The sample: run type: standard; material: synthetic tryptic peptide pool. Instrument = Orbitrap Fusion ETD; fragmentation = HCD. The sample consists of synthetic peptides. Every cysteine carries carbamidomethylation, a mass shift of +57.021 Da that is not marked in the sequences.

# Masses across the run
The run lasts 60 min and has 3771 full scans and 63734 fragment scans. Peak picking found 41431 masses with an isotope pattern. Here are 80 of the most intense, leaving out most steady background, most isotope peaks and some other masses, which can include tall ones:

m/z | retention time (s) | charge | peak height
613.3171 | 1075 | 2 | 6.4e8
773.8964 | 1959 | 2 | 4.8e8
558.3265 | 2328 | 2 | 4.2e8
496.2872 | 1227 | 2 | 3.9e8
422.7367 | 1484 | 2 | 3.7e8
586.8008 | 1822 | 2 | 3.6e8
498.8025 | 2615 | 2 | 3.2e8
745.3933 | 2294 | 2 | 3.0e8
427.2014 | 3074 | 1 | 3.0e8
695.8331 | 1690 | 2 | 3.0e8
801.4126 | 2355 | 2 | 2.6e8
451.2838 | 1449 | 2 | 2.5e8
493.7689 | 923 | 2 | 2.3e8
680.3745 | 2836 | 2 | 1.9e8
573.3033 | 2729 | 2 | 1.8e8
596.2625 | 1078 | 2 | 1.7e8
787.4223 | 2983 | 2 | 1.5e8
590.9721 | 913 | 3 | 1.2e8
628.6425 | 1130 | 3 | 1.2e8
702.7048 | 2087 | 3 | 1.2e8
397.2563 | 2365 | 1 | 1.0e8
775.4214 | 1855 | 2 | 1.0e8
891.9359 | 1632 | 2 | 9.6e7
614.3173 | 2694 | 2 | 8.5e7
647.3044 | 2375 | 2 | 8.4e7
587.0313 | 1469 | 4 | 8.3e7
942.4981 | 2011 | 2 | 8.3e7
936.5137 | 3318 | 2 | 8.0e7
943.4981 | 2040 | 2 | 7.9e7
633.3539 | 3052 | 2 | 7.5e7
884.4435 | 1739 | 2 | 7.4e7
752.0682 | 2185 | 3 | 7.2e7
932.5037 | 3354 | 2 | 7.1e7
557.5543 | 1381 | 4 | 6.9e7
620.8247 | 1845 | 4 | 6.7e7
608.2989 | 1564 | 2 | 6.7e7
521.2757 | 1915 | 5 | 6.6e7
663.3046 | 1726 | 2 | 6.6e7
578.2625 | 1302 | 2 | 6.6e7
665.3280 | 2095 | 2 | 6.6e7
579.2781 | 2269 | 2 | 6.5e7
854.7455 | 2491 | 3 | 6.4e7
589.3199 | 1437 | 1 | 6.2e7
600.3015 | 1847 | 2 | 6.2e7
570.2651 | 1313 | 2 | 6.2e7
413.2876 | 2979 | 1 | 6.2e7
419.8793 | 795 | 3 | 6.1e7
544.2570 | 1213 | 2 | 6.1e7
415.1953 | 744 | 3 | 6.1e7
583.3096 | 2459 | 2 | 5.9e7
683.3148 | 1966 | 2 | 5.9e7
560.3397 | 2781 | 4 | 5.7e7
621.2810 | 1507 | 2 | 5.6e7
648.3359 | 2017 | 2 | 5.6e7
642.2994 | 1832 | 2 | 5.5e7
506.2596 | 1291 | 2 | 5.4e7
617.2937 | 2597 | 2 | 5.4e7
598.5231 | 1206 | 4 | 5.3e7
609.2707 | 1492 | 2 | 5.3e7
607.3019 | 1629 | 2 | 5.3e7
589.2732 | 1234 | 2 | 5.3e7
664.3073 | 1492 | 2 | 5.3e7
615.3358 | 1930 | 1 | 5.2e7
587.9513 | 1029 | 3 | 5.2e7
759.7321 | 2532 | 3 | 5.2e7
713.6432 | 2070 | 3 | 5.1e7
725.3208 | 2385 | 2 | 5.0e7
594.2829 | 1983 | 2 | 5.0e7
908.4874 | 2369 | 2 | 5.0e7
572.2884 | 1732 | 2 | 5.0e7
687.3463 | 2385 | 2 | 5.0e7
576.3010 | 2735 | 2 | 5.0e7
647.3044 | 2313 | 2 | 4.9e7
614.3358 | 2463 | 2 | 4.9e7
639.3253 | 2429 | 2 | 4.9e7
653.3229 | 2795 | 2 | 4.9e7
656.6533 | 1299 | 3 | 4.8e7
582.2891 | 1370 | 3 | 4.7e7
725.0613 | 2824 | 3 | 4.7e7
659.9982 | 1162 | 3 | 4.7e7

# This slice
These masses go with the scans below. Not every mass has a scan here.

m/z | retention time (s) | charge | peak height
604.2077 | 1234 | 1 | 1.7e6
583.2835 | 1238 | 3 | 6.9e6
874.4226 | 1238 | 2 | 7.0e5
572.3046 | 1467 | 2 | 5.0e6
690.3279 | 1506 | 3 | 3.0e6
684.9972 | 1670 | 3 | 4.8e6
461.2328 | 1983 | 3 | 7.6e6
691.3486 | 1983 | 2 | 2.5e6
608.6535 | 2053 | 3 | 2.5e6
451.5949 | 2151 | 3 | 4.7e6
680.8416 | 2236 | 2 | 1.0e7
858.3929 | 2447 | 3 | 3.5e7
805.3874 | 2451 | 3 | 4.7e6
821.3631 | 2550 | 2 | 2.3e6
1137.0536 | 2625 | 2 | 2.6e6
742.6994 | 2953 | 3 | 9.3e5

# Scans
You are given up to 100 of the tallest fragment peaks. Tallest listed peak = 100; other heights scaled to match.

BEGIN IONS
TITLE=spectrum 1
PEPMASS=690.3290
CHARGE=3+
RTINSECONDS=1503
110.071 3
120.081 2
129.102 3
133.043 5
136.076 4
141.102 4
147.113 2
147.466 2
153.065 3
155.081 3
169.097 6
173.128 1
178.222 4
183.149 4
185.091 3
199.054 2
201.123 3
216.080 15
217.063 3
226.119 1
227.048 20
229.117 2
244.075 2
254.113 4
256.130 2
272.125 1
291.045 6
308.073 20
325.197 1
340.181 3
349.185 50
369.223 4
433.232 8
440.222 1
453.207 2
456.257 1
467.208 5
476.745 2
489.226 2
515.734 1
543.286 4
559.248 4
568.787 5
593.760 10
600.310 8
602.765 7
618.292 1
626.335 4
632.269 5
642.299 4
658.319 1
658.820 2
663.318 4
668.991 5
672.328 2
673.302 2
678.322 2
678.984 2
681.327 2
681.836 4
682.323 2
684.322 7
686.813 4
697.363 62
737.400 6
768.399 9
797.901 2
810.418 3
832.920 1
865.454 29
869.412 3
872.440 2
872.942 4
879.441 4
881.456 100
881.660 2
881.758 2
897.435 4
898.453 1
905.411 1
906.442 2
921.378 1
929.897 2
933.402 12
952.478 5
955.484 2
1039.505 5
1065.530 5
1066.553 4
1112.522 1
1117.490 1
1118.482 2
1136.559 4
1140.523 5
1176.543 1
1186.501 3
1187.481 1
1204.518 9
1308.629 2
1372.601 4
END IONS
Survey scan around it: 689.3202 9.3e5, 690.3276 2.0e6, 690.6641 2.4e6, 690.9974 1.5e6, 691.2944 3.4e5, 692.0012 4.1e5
What each peak is: 369.223 (y3), 456.257 (y4), 543.286 (y5), 600.310 (y6), 697.363 (y7), 349.185 (y7++), 768.399 (y8), 865.454 (y9), 433.232 (y9++), 952.478 (y10), 476.745 (y10++), 1039.505 (y11), 1136.559 (y12), 568.787 (y12++), 832.920 (y17++), 881.456 (y18++), 308.073 (b2), 632.269 (b5), 933.402 (b8), 467.208 (b8++), 515.734 (b9++), 1117.490 (b10), 559.248 (b10++), 1204.518 (b11), 602.765 (b11++), 1372.601 (b13), 686.813 (b13++), 340.181 (y7-H2O++), 872.440 (y18-H2O++), 872.942 (y18-NH3++), 244.075 (b2-CH4SO), 869.412 (b8-CH4SO), 1140.523 (b11-CH4SO), 1186.501 (b11-H2O), 1187.481 (b11-NH3), 593.760 (b11-H2O++), 1308.629 (b13-CH4SO), 133.043 (a1), 905.411 (a8), 1176.543 (a11), 668.991 (parent-CH4SO+++), 684.322 (parent-H2O+++), 141.102 (PA-CO internal), 155.081 (PG internal), 169.097 (PA internal), 185.091 (PS internal), 226.119 (APG internal), 254.113 (PSS-H2O internal), 256.130 (SPA internal), 272.125 (PSS internal), 325.197 (PAR internal), 626.335 (PARPGF internal), 120.081 (F immonium), 1118.482 (b10 isotope)
First choice: CM[Oxidation]PARPGFPSSPAPGSSPPR (high, 99%)

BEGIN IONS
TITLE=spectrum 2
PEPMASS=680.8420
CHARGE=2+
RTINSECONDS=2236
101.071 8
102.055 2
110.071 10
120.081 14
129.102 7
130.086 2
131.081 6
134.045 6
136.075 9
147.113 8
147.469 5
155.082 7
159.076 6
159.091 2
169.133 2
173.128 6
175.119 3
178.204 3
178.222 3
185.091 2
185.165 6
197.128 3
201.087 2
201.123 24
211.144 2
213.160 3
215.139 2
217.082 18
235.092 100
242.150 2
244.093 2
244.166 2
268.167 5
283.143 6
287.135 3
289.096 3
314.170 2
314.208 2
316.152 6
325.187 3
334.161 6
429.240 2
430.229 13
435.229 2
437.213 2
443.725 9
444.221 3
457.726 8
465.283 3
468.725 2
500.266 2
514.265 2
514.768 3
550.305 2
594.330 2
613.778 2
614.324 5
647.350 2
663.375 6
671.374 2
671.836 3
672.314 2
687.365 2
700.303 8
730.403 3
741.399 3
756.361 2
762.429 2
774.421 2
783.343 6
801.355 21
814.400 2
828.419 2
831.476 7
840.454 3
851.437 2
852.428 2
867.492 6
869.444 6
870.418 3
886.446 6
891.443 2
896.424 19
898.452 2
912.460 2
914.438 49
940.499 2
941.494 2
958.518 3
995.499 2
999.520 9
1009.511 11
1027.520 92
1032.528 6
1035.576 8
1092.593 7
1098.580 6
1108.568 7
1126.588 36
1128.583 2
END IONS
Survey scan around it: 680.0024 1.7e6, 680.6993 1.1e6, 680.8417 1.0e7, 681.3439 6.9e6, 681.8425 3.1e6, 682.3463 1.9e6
What each peak is: 134.045 (y1), 235.092 (y2), 334.161 (y3), 159.076 (b2), 287.135 (b3), 700.303 (b6), 801.355 (b7), 914.438 (b8), 457.726 (b8++), 1027.520 (b9), 514.265 (b9++), 1126.588 (b10), 614.324 (b11++), 217.082 (y2-H2O), 316.152 (y3-H2O), 429.240 (y4-H2O), 783.343 (b7-H2O), 896.424 (b8-H2O), 1009.511 (b9-H2O), 1108.568 (b10-H2O), 131.081 (a2), 672.314 (a6), 886.446 (a8), 999.520 (a9), 1098.580 (a10), 671.836 (parent-H2O++), 173.128 (VT-CO internal), 185.165 (LV-CO internal), 197.128 (TL-H2O internal), 201.123 (VT internal), 213.160 (LV internal), 215.139 (TL internal), 314.208 (LVT internal), 465.283 (HTLL internal), 101.071 (Q immonium), 102.055 (E immonium), 110.071 (H immonium), 120.081 (F immonium)
First choice: SAQFEHTLLVTD (high, 99%)

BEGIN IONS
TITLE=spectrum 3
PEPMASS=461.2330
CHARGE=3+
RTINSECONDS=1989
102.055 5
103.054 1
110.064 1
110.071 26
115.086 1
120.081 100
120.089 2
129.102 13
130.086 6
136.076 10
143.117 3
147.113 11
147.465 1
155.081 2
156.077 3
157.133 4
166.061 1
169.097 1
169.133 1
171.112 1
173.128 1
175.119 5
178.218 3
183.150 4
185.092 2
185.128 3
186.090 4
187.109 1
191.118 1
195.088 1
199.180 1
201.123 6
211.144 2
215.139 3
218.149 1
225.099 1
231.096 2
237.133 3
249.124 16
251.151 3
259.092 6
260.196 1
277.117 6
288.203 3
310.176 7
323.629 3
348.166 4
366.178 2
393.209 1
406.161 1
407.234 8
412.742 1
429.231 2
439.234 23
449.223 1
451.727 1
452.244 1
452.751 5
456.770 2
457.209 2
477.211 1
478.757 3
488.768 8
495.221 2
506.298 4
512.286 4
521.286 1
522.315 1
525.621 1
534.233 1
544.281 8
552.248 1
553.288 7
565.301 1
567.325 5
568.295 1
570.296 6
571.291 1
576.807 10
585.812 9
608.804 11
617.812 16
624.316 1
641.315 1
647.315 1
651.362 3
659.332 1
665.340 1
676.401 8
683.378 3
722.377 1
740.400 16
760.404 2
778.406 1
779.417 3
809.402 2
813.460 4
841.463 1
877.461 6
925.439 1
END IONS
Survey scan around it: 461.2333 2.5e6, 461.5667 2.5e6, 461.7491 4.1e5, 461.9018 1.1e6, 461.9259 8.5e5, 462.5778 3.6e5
What each peak is: 147.113 (y1), 310.176 (y2), 457.209 (y3), 570.296 (y4), 683.378 (y5), 740.400 (y6), 877.461 (y7), 439.234 (y7++), 488.768 (y8++), 553.288 (y9++), 617.812 (y10++), 277.117 (b2), 406.161 (b3), 129.102 (y1-H2O), 130.086 (y1-NH3), 393.209 (y3-CH4SO), 506.298 (y4-CH4SO), 676.401 (y6-CH4SO), 813.460 (y7-CH4SO), 407.234 (y7-CH4SO++), 456.770 (y8-CH4SO++), 521.286 (y9-CH4SO++), 544.281 (y9-H2O++), 585.812 (y10-CH4SO++), 608.804 (y10-H2O++), 249.124 (a2), 143.117 (GI-CO internal), 171.112 (GI internal), 195.088 (HG internal), 231.096 (EE-CO internal), 237.133 (VH internal), 259.092 (EE internal), 348.166 (EVH-H2O internal), 366.178 (EVH internal), 495.221 (EEVH internal), 102.055 (E immonium), 110.071 (H immonium), 120.081 (F immonium), 136.076 (Y immonium), 571.291 (y4 isotope)
First choice: FEEVHGILM[Oxidation]YK (high, 99%)

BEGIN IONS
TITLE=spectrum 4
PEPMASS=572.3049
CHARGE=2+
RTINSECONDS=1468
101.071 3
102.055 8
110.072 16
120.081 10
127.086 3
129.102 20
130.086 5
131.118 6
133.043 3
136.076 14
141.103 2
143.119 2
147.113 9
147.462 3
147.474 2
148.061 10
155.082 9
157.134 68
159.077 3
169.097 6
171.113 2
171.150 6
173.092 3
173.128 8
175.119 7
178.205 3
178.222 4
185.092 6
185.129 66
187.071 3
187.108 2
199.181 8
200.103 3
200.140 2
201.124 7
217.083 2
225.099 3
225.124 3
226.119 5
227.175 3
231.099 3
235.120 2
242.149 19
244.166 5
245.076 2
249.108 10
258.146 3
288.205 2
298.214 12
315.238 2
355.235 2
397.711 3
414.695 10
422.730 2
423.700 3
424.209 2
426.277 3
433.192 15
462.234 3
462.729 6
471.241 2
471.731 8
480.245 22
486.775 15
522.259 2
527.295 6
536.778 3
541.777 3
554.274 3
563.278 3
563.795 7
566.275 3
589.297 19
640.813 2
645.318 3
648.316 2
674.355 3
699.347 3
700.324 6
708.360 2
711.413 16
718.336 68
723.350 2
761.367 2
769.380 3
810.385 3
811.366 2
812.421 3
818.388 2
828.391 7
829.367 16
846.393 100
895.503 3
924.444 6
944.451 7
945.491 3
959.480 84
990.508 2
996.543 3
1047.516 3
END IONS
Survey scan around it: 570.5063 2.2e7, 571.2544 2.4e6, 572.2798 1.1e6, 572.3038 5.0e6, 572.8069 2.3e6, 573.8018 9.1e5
What each peak is: 148.061 (y1), 249.108 (y2), 433.192 (y4), 589.297 (y5), 718.336 (y6), 846.393 (y7), 423.700 (y7++), 959.480 (y8), 480.245 (y8++), 536.778 (y9++), 185.129 (b2), 298.214 (b3), 426.277 (b4), 711.413 (b6), 895.503 (b8), 996.543 (b9), 231.099 (y2-H2O), 700.324 (y6-H2O), 828.391 (y7-H2O), 829.367 (y7-NH3), 414.695 (y7-H2O++), 471.241 (y8-H2O++), 471.731 (y8-NH3++), 157.134 (a2), 563.795 (parent-NH3++), 185.092 (PS internal), 199.181 (LL-CO internal), 227.175 (LL internal), 242.149 (LQ internal), 355.235 (LLQ internal), 527.295 (LQER internal), 101.071 (Q immonium), 102.055 (E immonium), 424.209 (y7++ isotope)
First choice: ALLQERPSTE (high, 99%)

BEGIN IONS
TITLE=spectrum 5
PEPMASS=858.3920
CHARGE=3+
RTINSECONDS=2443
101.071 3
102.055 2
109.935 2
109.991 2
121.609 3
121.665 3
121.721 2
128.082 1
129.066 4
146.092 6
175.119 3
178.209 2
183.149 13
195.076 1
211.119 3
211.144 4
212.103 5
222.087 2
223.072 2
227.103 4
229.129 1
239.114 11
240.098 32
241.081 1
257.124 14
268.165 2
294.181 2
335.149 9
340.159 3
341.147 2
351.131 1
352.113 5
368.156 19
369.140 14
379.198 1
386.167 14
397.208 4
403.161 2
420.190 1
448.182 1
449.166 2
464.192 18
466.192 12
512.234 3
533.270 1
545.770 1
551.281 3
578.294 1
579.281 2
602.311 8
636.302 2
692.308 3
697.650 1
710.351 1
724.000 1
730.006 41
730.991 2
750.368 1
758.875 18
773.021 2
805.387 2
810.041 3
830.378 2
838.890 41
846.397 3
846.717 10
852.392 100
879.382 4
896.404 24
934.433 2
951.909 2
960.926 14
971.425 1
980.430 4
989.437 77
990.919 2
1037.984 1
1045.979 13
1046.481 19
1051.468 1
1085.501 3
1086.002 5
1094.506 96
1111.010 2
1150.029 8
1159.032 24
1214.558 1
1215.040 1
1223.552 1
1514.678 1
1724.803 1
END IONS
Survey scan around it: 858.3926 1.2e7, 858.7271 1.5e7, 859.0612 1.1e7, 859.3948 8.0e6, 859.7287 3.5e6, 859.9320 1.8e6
What each peak is: 175.119 (y1), 335.149 (y2), 464.192 (y3), 692.308 (y5), 805.387 (y6), 934.433 (y7), 545.770 (y8++), 602.311 (y9++), 710.351 (y11++), 758.875 (y12++), 838.890 (y13++), 896.404 (y14++), 960.926 (y15++), 989.437 (y16++), 1045.979 (y17++), 1094.506 (y18++), 730.006 (y18+++), 1159.032 (y19++), 773.021 (y19+++), 257.124 (b2), 386.167 (b3), 750.368 (y12-NH3++), 830.378 (y13-NH3++), 980.430 (y16-H2O++), 1085.501 (y18-H2O++), 1150.029 (y19-H2O++), 239.114 (b2-H2O), 240.098 (b2-NH3), 368.156 (b3-H2O), 369.140 (b3-NH3), 466.192 (b4-NH3), 578.294 (b5-H2O), 579.281 (b5-NH3), 636.302 (b6-NH3), 879.382 (b8-H2O), 1046.481 (b18-H2O++), 1111.010 (b19-H2O++), 101.071 (a1), 229.129 (a2), 852.392 (parent-H2O+++), 183.149 (PL-CO internal), 211.144 (PL internal), 227.103 (EP internal), 268.165 (PLG internal), 397.208 (EPLG internal), 512.234 (PLGED internal), 102.055 (E immonium), 1086.002 (y18-H2O++ isotope)
First choice: QQEPLGEDCPSELREIIDECR (high, 99%)

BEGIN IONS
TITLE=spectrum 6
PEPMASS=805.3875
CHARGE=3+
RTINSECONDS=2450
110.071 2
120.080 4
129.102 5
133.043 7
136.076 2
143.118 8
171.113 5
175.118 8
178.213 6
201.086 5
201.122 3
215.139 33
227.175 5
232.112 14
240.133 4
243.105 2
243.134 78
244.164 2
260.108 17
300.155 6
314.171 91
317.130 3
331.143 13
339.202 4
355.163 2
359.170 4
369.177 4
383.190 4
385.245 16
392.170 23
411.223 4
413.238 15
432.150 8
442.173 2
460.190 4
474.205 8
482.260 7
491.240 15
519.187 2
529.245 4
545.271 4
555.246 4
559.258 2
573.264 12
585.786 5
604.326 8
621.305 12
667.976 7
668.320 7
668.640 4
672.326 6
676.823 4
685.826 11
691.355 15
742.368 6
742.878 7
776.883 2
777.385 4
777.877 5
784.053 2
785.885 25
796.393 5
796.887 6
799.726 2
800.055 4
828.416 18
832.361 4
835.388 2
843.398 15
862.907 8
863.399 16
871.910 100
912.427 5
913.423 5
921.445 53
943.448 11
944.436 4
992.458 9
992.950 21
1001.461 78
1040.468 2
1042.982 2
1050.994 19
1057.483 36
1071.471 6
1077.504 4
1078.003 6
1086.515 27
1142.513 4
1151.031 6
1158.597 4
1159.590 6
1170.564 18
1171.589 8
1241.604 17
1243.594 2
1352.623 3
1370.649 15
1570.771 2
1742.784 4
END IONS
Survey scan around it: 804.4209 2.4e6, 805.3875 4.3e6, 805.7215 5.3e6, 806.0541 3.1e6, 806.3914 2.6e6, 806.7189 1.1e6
What each peak is: 175.118 (y1), 392.170 (y3), 491.240 (y4), 604.326 (y5), 691.355 (y6), 828.416 (y7), 943.448 (y8), 1057.483 (y9), 529.245 (y9++), 1170.564 (y10), 585.786 (y10++), 1241.604 (y11), 621.305 (y11++), 1370.649 (y12), 685.826 (y12++), 742.368 (y13++), 1570.771 (y14), 785.885 (y14++), 843.398 (y15++), 871.910 (y16++), 921.445 (y17++), 1001.461 (y18++), 1050.994 (y19++), 1086.515 (y20++), 1151.031 (y21++), 243.134 (b2), 314.171 (b3), 413.238 (b4), 573.264 (b5), 1352.623 (y12-H2O), 676.823 (y12-H2O++), 776.883 (y14-H2O++), 862.907 (y16-H2O++), 863.399 (y16-NH3++), 992.458 (y18-H2O++), 992.950 (y18-NH3++), 1077.504 (y20-H2O++), 1078.003 (y20-NH3++), 1142.513 (y21-NH3++), 215.139 (a2), 385.245 (a4), 545.271 (a5), 143.118 (AV-CO internal), 171.113 (AV internal), 201.086 (EA internal), 201.122 (SI internal), 232.112 (VC-CO internal), 260.108 (VC internal), 300.155 (EAV internal), 317.130 (CVG internal), 331.143 (AVC internal), 359.170 (VCV internal), 432.150 (CVGD internal), 460.190 (EAVC internal), 110.071 (H immonium), 133.043 (C(cam) immonium), 742.878 (y13++ isotope), 777.385 (y14-H2O++ isotope), 777.877 (y14-H2O++ 2nd isotope), 944.436 (y8 isotope)
First choice: IEAVCVGDSIEAINDHSIVGCR (high, 99%)

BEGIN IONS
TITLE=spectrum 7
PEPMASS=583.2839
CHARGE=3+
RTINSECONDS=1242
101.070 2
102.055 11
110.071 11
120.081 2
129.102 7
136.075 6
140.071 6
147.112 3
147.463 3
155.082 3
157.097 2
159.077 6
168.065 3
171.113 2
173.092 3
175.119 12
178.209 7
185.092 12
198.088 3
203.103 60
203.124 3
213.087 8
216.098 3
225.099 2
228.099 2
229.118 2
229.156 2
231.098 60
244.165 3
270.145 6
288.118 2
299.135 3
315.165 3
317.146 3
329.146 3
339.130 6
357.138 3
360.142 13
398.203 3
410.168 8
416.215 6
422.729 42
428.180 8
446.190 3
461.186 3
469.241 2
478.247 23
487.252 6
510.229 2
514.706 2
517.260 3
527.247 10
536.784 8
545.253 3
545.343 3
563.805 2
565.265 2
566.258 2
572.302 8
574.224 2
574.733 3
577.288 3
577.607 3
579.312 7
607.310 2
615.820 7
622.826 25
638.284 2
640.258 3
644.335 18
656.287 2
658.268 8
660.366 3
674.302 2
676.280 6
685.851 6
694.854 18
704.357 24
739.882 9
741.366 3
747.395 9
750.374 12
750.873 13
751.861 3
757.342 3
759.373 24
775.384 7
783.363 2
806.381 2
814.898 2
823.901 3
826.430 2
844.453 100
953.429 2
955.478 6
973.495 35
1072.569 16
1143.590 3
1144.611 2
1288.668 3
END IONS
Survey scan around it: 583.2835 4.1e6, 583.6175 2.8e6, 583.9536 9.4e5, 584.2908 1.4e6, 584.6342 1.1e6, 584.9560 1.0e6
What each peak is: 175.119 (y1), 545.343 (y4), 660.366 (y5), 747.395 (y6), 844.453 (y7), 422.729 (y7++), 973.495 (y8), 487.252 (y8++), 1072.569 (y9), 536.784 (y9++), 1143.590 (y10), 572.302 (y10++), 615.820 (y11++), 644.335 (y12++), 694.854 (y13++), 759.373 (y14++), 823.901 (y15++), 231.098 (b2), 360.142 (b3), 461.186 (b4), 676.280 (b7), 826.430 (y7-H2O), 955.478 (y8-H2O), 478.247 (y8-H2O++), 607.310 (y11-NH3++), 685.851 (y13-H2O++), 750.374 (y14-H2O++), 750.873 (y14-NH3++), 814.898 (y15-H2O++), 213.087 (b2-H2O), 658.268 (b7-H2O), 757.342 (b8-H2O), 203.103 (a2), 577.288 (parent-H2O+++), 577.607 (parent-NH3+++), 157.097 (PS-CO internal), 159.077 (TG internal), 171.113 (AV internal), 185.092 (PS internal), 198.088 (GSA-H2O internal), 216.098 (GSA internal), 229.118 (VE internal), 288.118 (ETG internal), 315.165 (GSAV internal), 317.146 (TGSA internal), 102.055 (E immonium), 1144.611 (y10 isotope)
First choice: TEETGSAVEPSDEIKR (high, 99%)

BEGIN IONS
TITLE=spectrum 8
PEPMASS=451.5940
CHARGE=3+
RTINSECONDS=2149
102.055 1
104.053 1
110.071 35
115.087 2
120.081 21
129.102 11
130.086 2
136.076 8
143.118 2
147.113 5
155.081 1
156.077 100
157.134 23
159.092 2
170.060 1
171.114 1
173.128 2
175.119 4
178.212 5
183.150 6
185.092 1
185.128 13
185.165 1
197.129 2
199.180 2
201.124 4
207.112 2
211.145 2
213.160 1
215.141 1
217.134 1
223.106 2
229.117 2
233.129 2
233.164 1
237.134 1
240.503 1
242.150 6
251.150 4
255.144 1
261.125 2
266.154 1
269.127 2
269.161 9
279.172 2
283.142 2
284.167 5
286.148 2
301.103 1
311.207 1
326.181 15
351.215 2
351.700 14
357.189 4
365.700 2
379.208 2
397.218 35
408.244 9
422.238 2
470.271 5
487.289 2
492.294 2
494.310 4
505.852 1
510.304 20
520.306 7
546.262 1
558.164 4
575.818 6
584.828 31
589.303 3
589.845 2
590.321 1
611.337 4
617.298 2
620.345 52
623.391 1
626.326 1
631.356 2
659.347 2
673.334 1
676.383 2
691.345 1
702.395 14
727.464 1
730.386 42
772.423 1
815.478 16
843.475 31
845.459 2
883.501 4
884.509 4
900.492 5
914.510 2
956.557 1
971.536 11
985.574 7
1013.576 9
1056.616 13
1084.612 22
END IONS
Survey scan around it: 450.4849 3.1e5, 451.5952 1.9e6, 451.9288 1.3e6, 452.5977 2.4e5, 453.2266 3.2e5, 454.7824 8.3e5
What each peak is: 156.077 (y1), 269.161 (y2), 326.181 (y3), 397.218 (y4), 510.304 (y5), 623.391 (y6), 883.501 (y8), 520.306 (y9++), 584.828 (y10++), 620.345 (y11++), 185.128 (b2), 470.271 (b4), 284.167 (b5++), 730.386 (b6), 365.700 (b6++), 843.475 (b7), 422.238 (b7++), 956.557 (b8), 1084.612 (b10), 251.150 (y2-H2O), 379.208 (y4-H2O), 575.818 (y10-H2O++), 611.337 (y11-H2O++), 357.189 (b6-NH3++), 157.134 (a2), 702.395 (a6), 815.478 (a7), 1056.616 (a10), 143.118 (GL-CO internal), 171.114 (GL internal), 233.129 (PY-CO internal), 242.150 (IAG internal), 261.125 (PY internal), 286.148 (ER internal), 487.289 (PYII internal), 546.262 (ERPY internal), 102.055 (E immonium), 110.071 (H immonium), 136.076 (Y immonium)
First choice: LAERPYIIAGLH (high, 99%)

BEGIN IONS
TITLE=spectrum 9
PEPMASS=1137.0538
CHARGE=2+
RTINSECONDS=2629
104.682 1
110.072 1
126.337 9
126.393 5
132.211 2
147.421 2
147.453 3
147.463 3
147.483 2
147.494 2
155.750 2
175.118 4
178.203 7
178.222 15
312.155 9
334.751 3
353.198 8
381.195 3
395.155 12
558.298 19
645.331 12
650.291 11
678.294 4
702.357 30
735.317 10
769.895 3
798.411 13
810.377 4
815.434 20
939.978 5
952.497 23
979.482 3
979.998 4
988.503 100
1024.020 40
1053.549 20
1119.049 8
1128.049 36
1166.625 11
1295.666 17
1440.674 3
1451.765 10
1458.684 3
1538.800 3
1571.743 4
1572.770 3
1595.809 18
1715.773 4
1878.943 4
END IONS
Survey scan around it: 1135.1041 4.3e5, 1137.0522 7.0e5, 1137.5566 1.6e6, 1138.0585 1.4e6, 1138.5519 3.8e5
What each peak is: 175.118 (y1), 558.298 (y5), 645.331 (y6), 702.357 (y7), 815.434 (y8), 952.497 (y9), 1053.549 (y10), 1166.625 (y11), 1295.666 (y12), 1451.765 (y14), 1538.800 (y15), 769.895 (y15++), 1595.809 (y16), 798.411 (y16++), 1878.943 (y18), 939.978 (y18++), 988.503 (y19++), 1024.020 (y20++), 395.155 (b4), 678.294 (b6), 735.317 (b7), 1458.684 (b14), 1571.743 (b15), 979.482 (y19-H2O++), 979.998 (y19-NH3++), 1440.674 (b14-H2O), 650.291 (a6), 1128.049 (parent-H2O++), 381.195 (PPW internal), 110.072 (H immonium), 1572.770 (b15 isotope)
First choice: [Gln->pyro-Glu]-QDAPPWGSGVELTHLGSPSAQR (high, 99%)

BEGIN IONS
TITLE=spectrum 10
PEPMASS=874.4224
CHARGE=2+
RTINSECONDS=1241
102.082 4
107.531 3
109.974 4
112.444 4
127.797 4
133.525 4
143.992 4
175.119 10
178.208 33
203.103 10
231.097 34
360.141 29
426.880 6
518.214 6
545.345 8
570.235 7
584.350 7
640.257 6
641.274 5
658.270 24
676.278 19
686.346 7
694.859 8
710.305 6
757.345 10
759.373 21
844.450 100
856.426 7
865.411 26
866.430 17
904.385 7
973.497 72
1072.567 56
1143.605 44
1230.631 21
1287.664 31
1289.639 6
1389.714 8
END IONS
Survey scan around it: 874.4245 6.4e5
The same neutral mass as scan 7, at another charge and at about the same time. Shared peaks include scan 7's y1, y4, y7, y8, y9, y10, y13++ and y14++.
What each peak is: 175.119 (y1), 545.345 (y4), 844.450 (y7), 973.497 (y8), 1072.567 (y9), 1143.605 (y10), 1230.631 (y11), 1287.664 (y12), 694.859 (y13++), 759.373 (y14++), 231.097 (b2), 360.141 (b3), 518.214 (b5), 676.278 (b7), 904.385 (b9), 686.346 (y13-NH3++), 658.270 (b7-H2O), 757.345 (b8-H2O), 203.103 (a2), 865.411 (parent-H2O++)
First choice: TEETGSAVEPSDEIKR (high, 99%)

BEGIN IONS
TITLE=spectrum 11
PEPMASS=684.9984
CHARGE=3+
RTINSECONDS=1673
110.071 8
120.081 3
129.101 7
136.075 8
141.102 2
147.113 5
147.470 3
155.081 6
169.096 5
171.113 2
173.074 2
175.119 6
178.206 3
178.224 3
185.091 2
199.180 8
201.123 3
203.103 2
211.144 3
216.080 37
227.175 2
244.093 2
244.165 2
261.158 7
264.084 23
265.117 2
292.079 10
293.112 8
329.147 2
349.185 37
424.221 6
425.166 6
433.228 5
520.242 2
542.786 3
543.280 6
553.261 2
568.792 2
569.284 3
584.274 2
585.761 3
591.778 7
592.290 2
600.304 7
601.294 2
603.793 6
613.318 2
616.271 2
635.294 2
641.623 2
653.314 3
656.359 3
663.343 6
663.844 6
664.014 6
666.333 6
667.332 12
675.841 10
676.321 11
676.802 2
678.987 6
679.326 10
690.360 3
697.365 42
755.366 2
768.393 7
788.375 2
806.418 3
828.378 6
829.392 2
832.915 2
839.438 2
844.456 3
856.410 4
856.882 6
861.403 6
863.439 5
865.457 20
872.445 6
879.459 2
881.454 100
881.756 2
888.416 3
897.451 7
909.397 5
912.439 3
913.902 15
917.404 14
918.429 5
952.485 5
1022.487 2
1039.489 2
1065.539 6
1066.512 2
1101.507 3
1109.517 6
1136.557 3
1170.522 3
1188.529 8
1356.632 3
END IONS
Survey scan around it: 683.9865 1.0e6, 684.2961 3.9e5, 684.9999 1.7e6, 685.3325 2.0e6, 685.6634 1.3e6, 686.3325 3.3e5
Against scan 1, the neutral mass is about 15.99 Da lighter. Recurring here: scan 1's y9, y9++, y10, y11, y12, y12++, y17++ and y18++. Moved by the same mass: scan 1's b2 to 292.079, b5 to 616.271, b8 to 917.404, b10 to 1101.507, b11 to 1188.529.
What each peak is: 175.119 (y1), 543.280 (y5), 600.304 (y6), 697.365 (y7), 349.185 (y7++), 768.393 (y8), 865.457 (y9), 433.228 (y9++), 952.485 (y10), 1039.489 (y11), 520.242 (y11++), 1136.557 (y12), 568.792 (y12++), 832.915 (y17++), 881.454 (y18++), 292.079 (b2), 616.271 (b5), 917.404 (b8), 1101.507 (b10), 1188.529 (b11), 1356.632 (b13), 424.221 (y9-H2O++), 1022.487 (y11-NH3), 788.375 (y16-H2O++), 872.445 (y18-H2O++), 1170.522 (b11-H2O), 585.761 (b11-H2O++), 264.084 (a2), 678.987 (parent-H2O+++), 679.326 (parent-NH3+++), 141.102 (PA-CO internal), 155.081 (PG internal), 169.096 (PA internal), 185.091 (PS internal), 329.147 (PGSS internal), 120.081 (F immonium), 569.284 (y12++ isotope)
First choice: CMPARPGFPSSPAPGSSPPR (high, 99%)

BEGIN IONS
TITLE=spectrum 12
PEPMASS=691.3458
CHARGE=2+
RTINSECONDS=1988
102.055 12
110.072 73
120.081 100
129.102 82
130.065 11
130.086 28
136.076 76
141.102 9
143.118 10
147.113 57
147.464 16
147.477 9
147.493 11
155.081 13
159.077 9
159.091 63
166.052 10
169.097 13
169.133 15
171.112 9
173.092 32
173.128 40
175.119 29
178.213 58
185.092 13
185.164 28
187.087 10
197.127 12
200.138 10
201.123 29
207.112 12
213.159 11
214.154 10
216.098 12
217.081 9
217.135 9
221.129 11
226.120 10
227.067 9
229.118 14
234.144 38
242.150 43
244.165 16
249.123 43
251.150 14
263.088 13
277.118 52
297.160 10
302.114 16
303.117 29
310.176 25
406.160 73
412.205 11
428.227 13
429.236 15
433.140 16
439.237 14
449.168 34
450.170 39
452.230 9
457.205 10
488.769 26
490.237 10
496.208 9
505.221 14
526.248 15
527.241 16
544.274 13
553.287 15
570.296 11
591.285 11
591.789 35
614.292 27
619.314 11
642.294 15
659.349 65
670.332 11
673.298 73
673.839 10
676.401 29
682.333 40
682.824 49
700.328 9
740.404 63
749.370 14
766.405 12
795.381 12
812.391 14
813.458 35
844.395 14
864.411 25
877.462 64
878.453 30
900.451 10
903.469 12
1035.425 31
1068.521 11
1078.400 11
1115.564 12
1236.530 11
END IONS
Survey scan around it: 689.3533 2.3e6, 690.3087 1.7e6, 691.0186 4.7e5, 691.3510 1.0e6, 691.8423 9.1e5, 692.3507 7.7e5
The same neutral mass as scan 3, in a different charge state and at about the same time. Recurring here: that scan's y2, y3, y4, y6, y7, y7++, y8++ and y9++.
What each peak is: 147.113 (y1), 310.176 (y2), 457.205 (y3), 570.296 (y4), 740.404 (y6), 877.462 (y7), 439.237 (y7++), 488.769 (y8++), 553.287 (y9++), 277.118 (b2), 406.160 (b3), 505.221 (b4), 642.294 (b5), 812.391 (b7), 129.102 (y1-H2O), 130.086 (y1-NH3), 676.401 (y6-CH4SO), 813.458 (y7-CH4SO), 544.274 (y9-H2O++), 249.123 (a2), 614.292 (a5), 659.349 (parent-CH4SO++), 682.333 (parent-H2O++), 682.824 (parent-NH3++), 102.055 (E immonium), 110.072 (H immonium), 120.081 (F immonium), 136.076 (Y immonium), 878.453 (y7 isotope)
First choice: FEEVHGILM[Oxidation]YK (high, 99%)

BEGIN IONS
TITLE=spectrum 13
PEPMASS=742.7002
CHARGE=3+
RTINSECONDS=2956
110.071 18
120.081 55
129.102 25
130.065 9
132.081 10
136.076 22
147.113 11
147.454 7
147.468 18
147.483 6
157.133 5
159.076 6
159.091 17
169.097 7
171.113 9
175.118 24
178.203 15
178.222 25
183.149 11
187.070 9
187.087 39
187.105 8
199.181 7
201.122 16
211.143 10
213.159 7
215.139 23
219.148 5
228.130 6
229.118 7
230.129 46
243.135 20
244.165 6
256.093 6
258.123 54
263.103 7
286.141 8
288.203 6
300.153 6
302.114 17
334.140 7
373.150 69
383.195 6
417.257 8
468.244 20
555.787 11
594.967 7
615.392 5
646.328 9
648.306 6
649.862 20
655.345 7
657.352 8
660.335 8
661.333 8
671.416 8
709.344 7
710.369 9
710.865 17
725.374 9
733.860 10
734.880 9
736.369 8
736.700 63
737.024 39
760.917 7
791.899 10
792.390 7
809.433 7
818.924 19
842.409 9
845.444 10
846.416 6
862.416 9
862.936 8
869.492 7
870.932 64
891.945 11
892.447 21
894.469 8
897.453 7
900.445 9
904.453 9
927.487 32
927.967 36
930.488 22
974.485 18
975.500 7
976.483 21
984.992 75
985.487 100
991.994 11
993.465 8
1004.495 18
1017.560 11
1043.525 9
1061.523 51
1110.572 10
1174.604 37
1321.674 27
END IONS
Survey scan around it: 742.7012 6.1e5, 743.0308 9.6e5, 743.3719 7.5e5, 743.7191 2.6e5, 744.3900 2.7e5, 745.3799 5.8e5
What each peak is: 175.118 (y1), 417.257 (y3), 615.392 (y5), 845.444 (y7), 974.485 (y8), 1061.523 (y9), 1174.604 (y10), 1321.674 (y11), 661.333 (y11++), 734.880 (y12++), 791.899 (y13++), 842.409 (y14++), 870.932 (y15++), 984.992 (y17++), 258.123 (b2), 373.150 (b3), 1043.525 (y9-H2O), 862.416 (y15-NH3++), 976.483 (y17-NH3++), 230.129 (a2), 736.700 (parent-H2O+++), 737.024 (parent-NH3+++), 159.076 (GT internal), 171.113 (LG internal), 201.122 (LS internal), 229.118 (DL internal), 286.141 (DLG internal), 302.114 (WD internal), 120.081 (F immonium), 159.091 (W immonium), 792.390 (y13++ isotope), 975.500 (y8 isotope), 985.487 (y17++ isotope)
First choice: AWDLGTNFFLSEDDVVNKR (high, 99%)

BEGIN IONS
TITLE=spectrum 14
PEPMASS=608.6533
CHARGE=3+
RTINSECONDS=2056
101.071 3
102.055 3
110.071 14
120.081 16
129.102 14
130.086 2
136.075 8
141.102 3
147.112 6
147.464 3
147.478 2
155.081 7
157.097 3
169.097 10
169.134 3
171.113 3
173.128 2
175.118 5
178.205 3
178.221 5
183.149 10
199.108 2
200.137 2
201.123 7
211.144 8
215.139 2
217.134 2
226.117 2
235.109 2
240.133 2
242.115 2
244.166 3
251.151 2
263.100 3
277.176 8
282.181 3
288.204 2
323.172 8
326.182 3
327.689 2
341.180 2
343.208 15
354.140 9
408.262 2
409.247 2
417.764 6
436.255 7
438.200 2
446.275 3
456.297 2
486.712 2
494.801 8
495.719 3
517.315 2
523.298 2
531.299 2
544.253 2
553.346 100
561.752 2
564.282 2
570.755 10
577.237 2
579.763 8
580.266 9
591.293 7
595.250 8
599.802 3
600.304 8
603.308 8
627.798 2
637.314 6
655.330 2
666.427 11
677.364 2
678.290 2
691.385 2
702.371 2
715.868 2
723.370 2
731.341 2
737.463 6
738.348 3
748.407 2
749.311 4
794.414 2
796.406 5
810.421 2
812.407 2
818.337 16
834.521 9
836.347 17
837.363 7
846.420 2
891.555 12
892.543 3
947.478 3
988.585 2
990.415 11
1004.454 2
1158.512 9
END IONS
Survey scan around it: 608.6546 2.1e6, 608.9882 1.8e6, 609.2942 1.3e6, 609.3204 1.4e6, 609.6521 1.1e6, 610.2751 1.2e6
What each peak is: 553.346 (y5), 277.176 (y5++), 666.427 (y6), 737.463 (y7), 834.521 (y8), 417.764 (y8++), 891.555 (y9), 446.275 (y9++), 988.585 (y10), 494.801 (y10++), 354.140 (b3), 595.250 (b6), 749.311 (b8), 836.347 (b9), 990.415 (b11), 495.719 (b11++), 544.253 (b12++), 1158.512 (b13), 579.763 (b13++), 169.097 (y2-H2O), 282.181 (y3-H2O), 409.247 (y8-NH3++), 577.237 (b6-H2O), 818.337 (b9-H2O), 486.712 (b11-H2O++), 570.755 (b13-H2O++), 810.421 (b17-H2O++), 155.081 (PG internal), 183.149 (PL-CO internal), 211.144 (PL internal), 226.117 (GPA internal), 242.115 (PGS internal), 323.172 (PGPA internal), 436.255 (PGPAL internal), 110.071 (H immonium), 580.266 (b13++ isotope), 837.363 (b9 isotope), 892.543 (y9 isotope)
First choice: DTHPGSPGSPGPALRPLPA (medium, 65%); or DTHPGSPGSPGPALPRLPA (very low, 30%)
The order of two neighbouring residues is in doubt.

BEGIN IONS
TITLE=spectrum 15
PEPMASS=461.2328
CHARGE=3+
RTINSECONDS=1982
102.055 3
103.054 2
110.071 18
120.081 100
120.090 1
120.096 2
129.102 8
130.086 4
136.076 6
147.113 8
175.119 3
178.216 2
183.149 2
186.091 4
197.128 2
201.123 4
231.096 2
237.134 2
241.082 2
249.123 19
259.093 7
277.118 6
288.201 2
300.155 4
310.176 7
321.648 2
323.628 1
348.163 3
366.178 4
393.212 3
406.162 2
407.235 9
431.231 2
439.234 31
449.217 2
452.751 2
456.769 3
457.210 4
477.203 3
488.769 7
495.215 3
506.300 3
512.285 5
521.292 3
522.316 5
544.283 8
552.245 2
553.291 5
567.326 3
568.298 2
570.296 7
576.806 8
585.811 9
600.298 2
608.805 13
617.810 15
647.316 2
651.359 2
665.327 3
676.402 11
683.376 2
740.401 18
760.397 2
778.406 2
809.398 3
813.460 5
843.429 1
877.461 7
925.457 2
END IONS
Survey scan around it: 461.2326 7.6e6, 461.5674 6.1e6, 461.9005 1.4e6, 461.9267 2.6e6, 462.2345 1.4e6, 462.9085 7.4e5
The same neutral mass as scan 12, at another charge and at about the same time. Shared peaks include that scan's y2, y3, y4, y6, y7, y7++, y8++ and y9++.
What each peak is: 147.113 (y1), 310.176 (y2), 457.210 (y3), 570.296 (y4), 683.376 (y5), 740.401 (y6), 877.461 (y7), 439.234 (y7++), 488.769 (y8++), 553.291 (y9++), 617.810 (y10++), 277.118 (b2), 406.162 (b3), 321.648 (b5++), 129.102 (y1-H2O), 130.086 (y1-NH3), 393.212 (y3-CH4SO), 506.300 (y4-CH4SO), 676.402 (y6-CH4SO), 813.460 (y7-CH4SO), 407.235 (y7-CH4SO++), 456.769 (y8-CH4SO++), 521.292 (y9-CH4SO++), 544.283 (y9-H2O++), 585.811 (y10-CH4SO++), 608.805 (y10-H2O++), 249.123 (a2), 231.096 (EE-CO internal), 237.134 (VH internal), 241.082 (EE-H2O internal), 259.093 (EE internal), 348.163 (EVH-H2O internal), 366.178 (EVH internal), 431.231 (GILM[Oxidation] internal), 495.215 (EEVH internal), 102.055 (E immonium), 110.071 (H immonium), 120.081 (F immonium), 136.076 (Y immonium)
First choice: FEEVHGILM[Oxidation]YK (high, 99%)

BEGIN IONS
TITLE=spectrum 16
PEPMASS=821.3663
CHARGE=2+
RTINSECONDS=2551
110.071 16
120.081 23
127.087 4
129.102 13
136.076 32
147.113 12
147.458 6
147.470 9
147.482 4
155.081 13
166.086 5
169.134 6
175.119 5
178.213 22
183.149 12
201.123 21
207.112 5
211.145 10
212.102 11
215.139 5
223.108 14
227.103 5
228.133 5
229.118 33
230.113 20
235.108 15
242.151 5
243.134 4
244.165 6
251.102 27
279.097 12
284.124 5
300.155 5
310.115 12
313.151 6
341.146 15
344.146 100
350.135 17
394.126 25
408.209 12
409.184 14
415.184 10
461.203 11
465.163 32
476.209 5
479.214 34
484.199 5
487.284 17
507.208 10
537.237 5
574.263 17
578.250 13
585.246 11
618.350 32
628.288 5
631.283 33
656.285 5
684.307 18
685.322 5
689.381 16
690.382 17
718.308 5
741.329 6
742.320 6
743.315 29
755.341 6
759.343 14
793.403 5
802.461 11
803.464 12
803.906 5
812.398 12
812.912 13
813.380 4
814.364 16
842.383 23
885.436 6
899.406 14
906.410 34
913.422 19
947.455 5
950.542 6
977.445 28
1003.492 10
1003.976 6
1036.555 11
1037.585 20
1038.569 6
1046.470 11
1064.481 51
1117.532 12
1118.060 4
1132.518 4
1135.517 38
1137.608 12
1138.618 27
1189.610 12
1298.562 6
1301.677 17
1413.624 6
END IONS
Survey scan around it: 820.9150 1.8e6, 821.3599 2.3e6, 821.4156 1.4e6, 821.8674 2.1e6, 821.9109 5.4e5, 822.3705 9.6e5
What each peak is: 166.086 (y1), 223.108 (y2), 574.263 (y5), 631.283 (y6), 759.343 (y7), 906.410 (y8), 977.445 (y9), 1064.481 (y10), 1135.517 (y11), 229.118 (b2), 344.146 (b3), 507.208 (b4), 578.250 (b5), 741.329 (y7-H2O), 742.320 (y7-NH3), 1046.470 (y10-H2O), 718.308 (b7-H2O), 201.123 (a2), 479.214 (a4), 212.102 (ASA-H2O internal), 230.113 (ASA internal), 310.115 (GHD internal), 350.135 (DYA internal), 394.126 (DDY internal), 409.184 (GHDV internal), 465.163 (DDYA internal), 110.071 (H immonium), 120.081 (F immonium), 136.076 (Y immonium)
First choice: LDDYASAFQGHDVGF (high, 99%)

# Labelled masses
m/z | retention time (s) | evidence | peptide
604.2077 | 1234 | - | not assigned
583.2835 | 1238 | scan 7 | TEETGSAVEPSDEIKR
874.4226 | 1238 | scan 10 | TEETGSAVEPSDEIKR
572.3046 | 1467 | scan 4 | ALLQERPSTE
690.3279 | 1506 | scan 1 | CM[Oxidation]PARPGFPSSPAPGSSPPR
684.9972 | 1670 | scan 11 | CMPARPGFPSSPAPGSSPPR
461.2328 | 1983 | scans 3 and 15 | FEEVHGILM[Oxidation]YK
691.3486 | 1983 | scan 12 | FEEVHGILM[Oxidation]YK
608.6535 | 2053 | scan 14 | DTHPGSPGSPGPALRPLPA (uncertain)
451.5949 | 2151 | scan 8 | LAERPYIIAGLH
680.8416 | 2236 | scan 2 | SAQFEHTLLVTD
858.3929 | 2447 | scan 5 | QQEPLGEDCPSELREIIDECR
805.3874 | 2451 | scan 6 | IEAVCVGDSIEAINDHSIVGCR
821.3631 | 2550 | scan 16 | LDDYASAFQGHDVGF
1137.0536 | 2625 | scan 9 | [Gln->pyro-Glu]-QDAPPWGSGVELTHLGSPSAQR
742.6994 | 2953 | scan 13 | AWDLGTNFFLSEDDVVNKR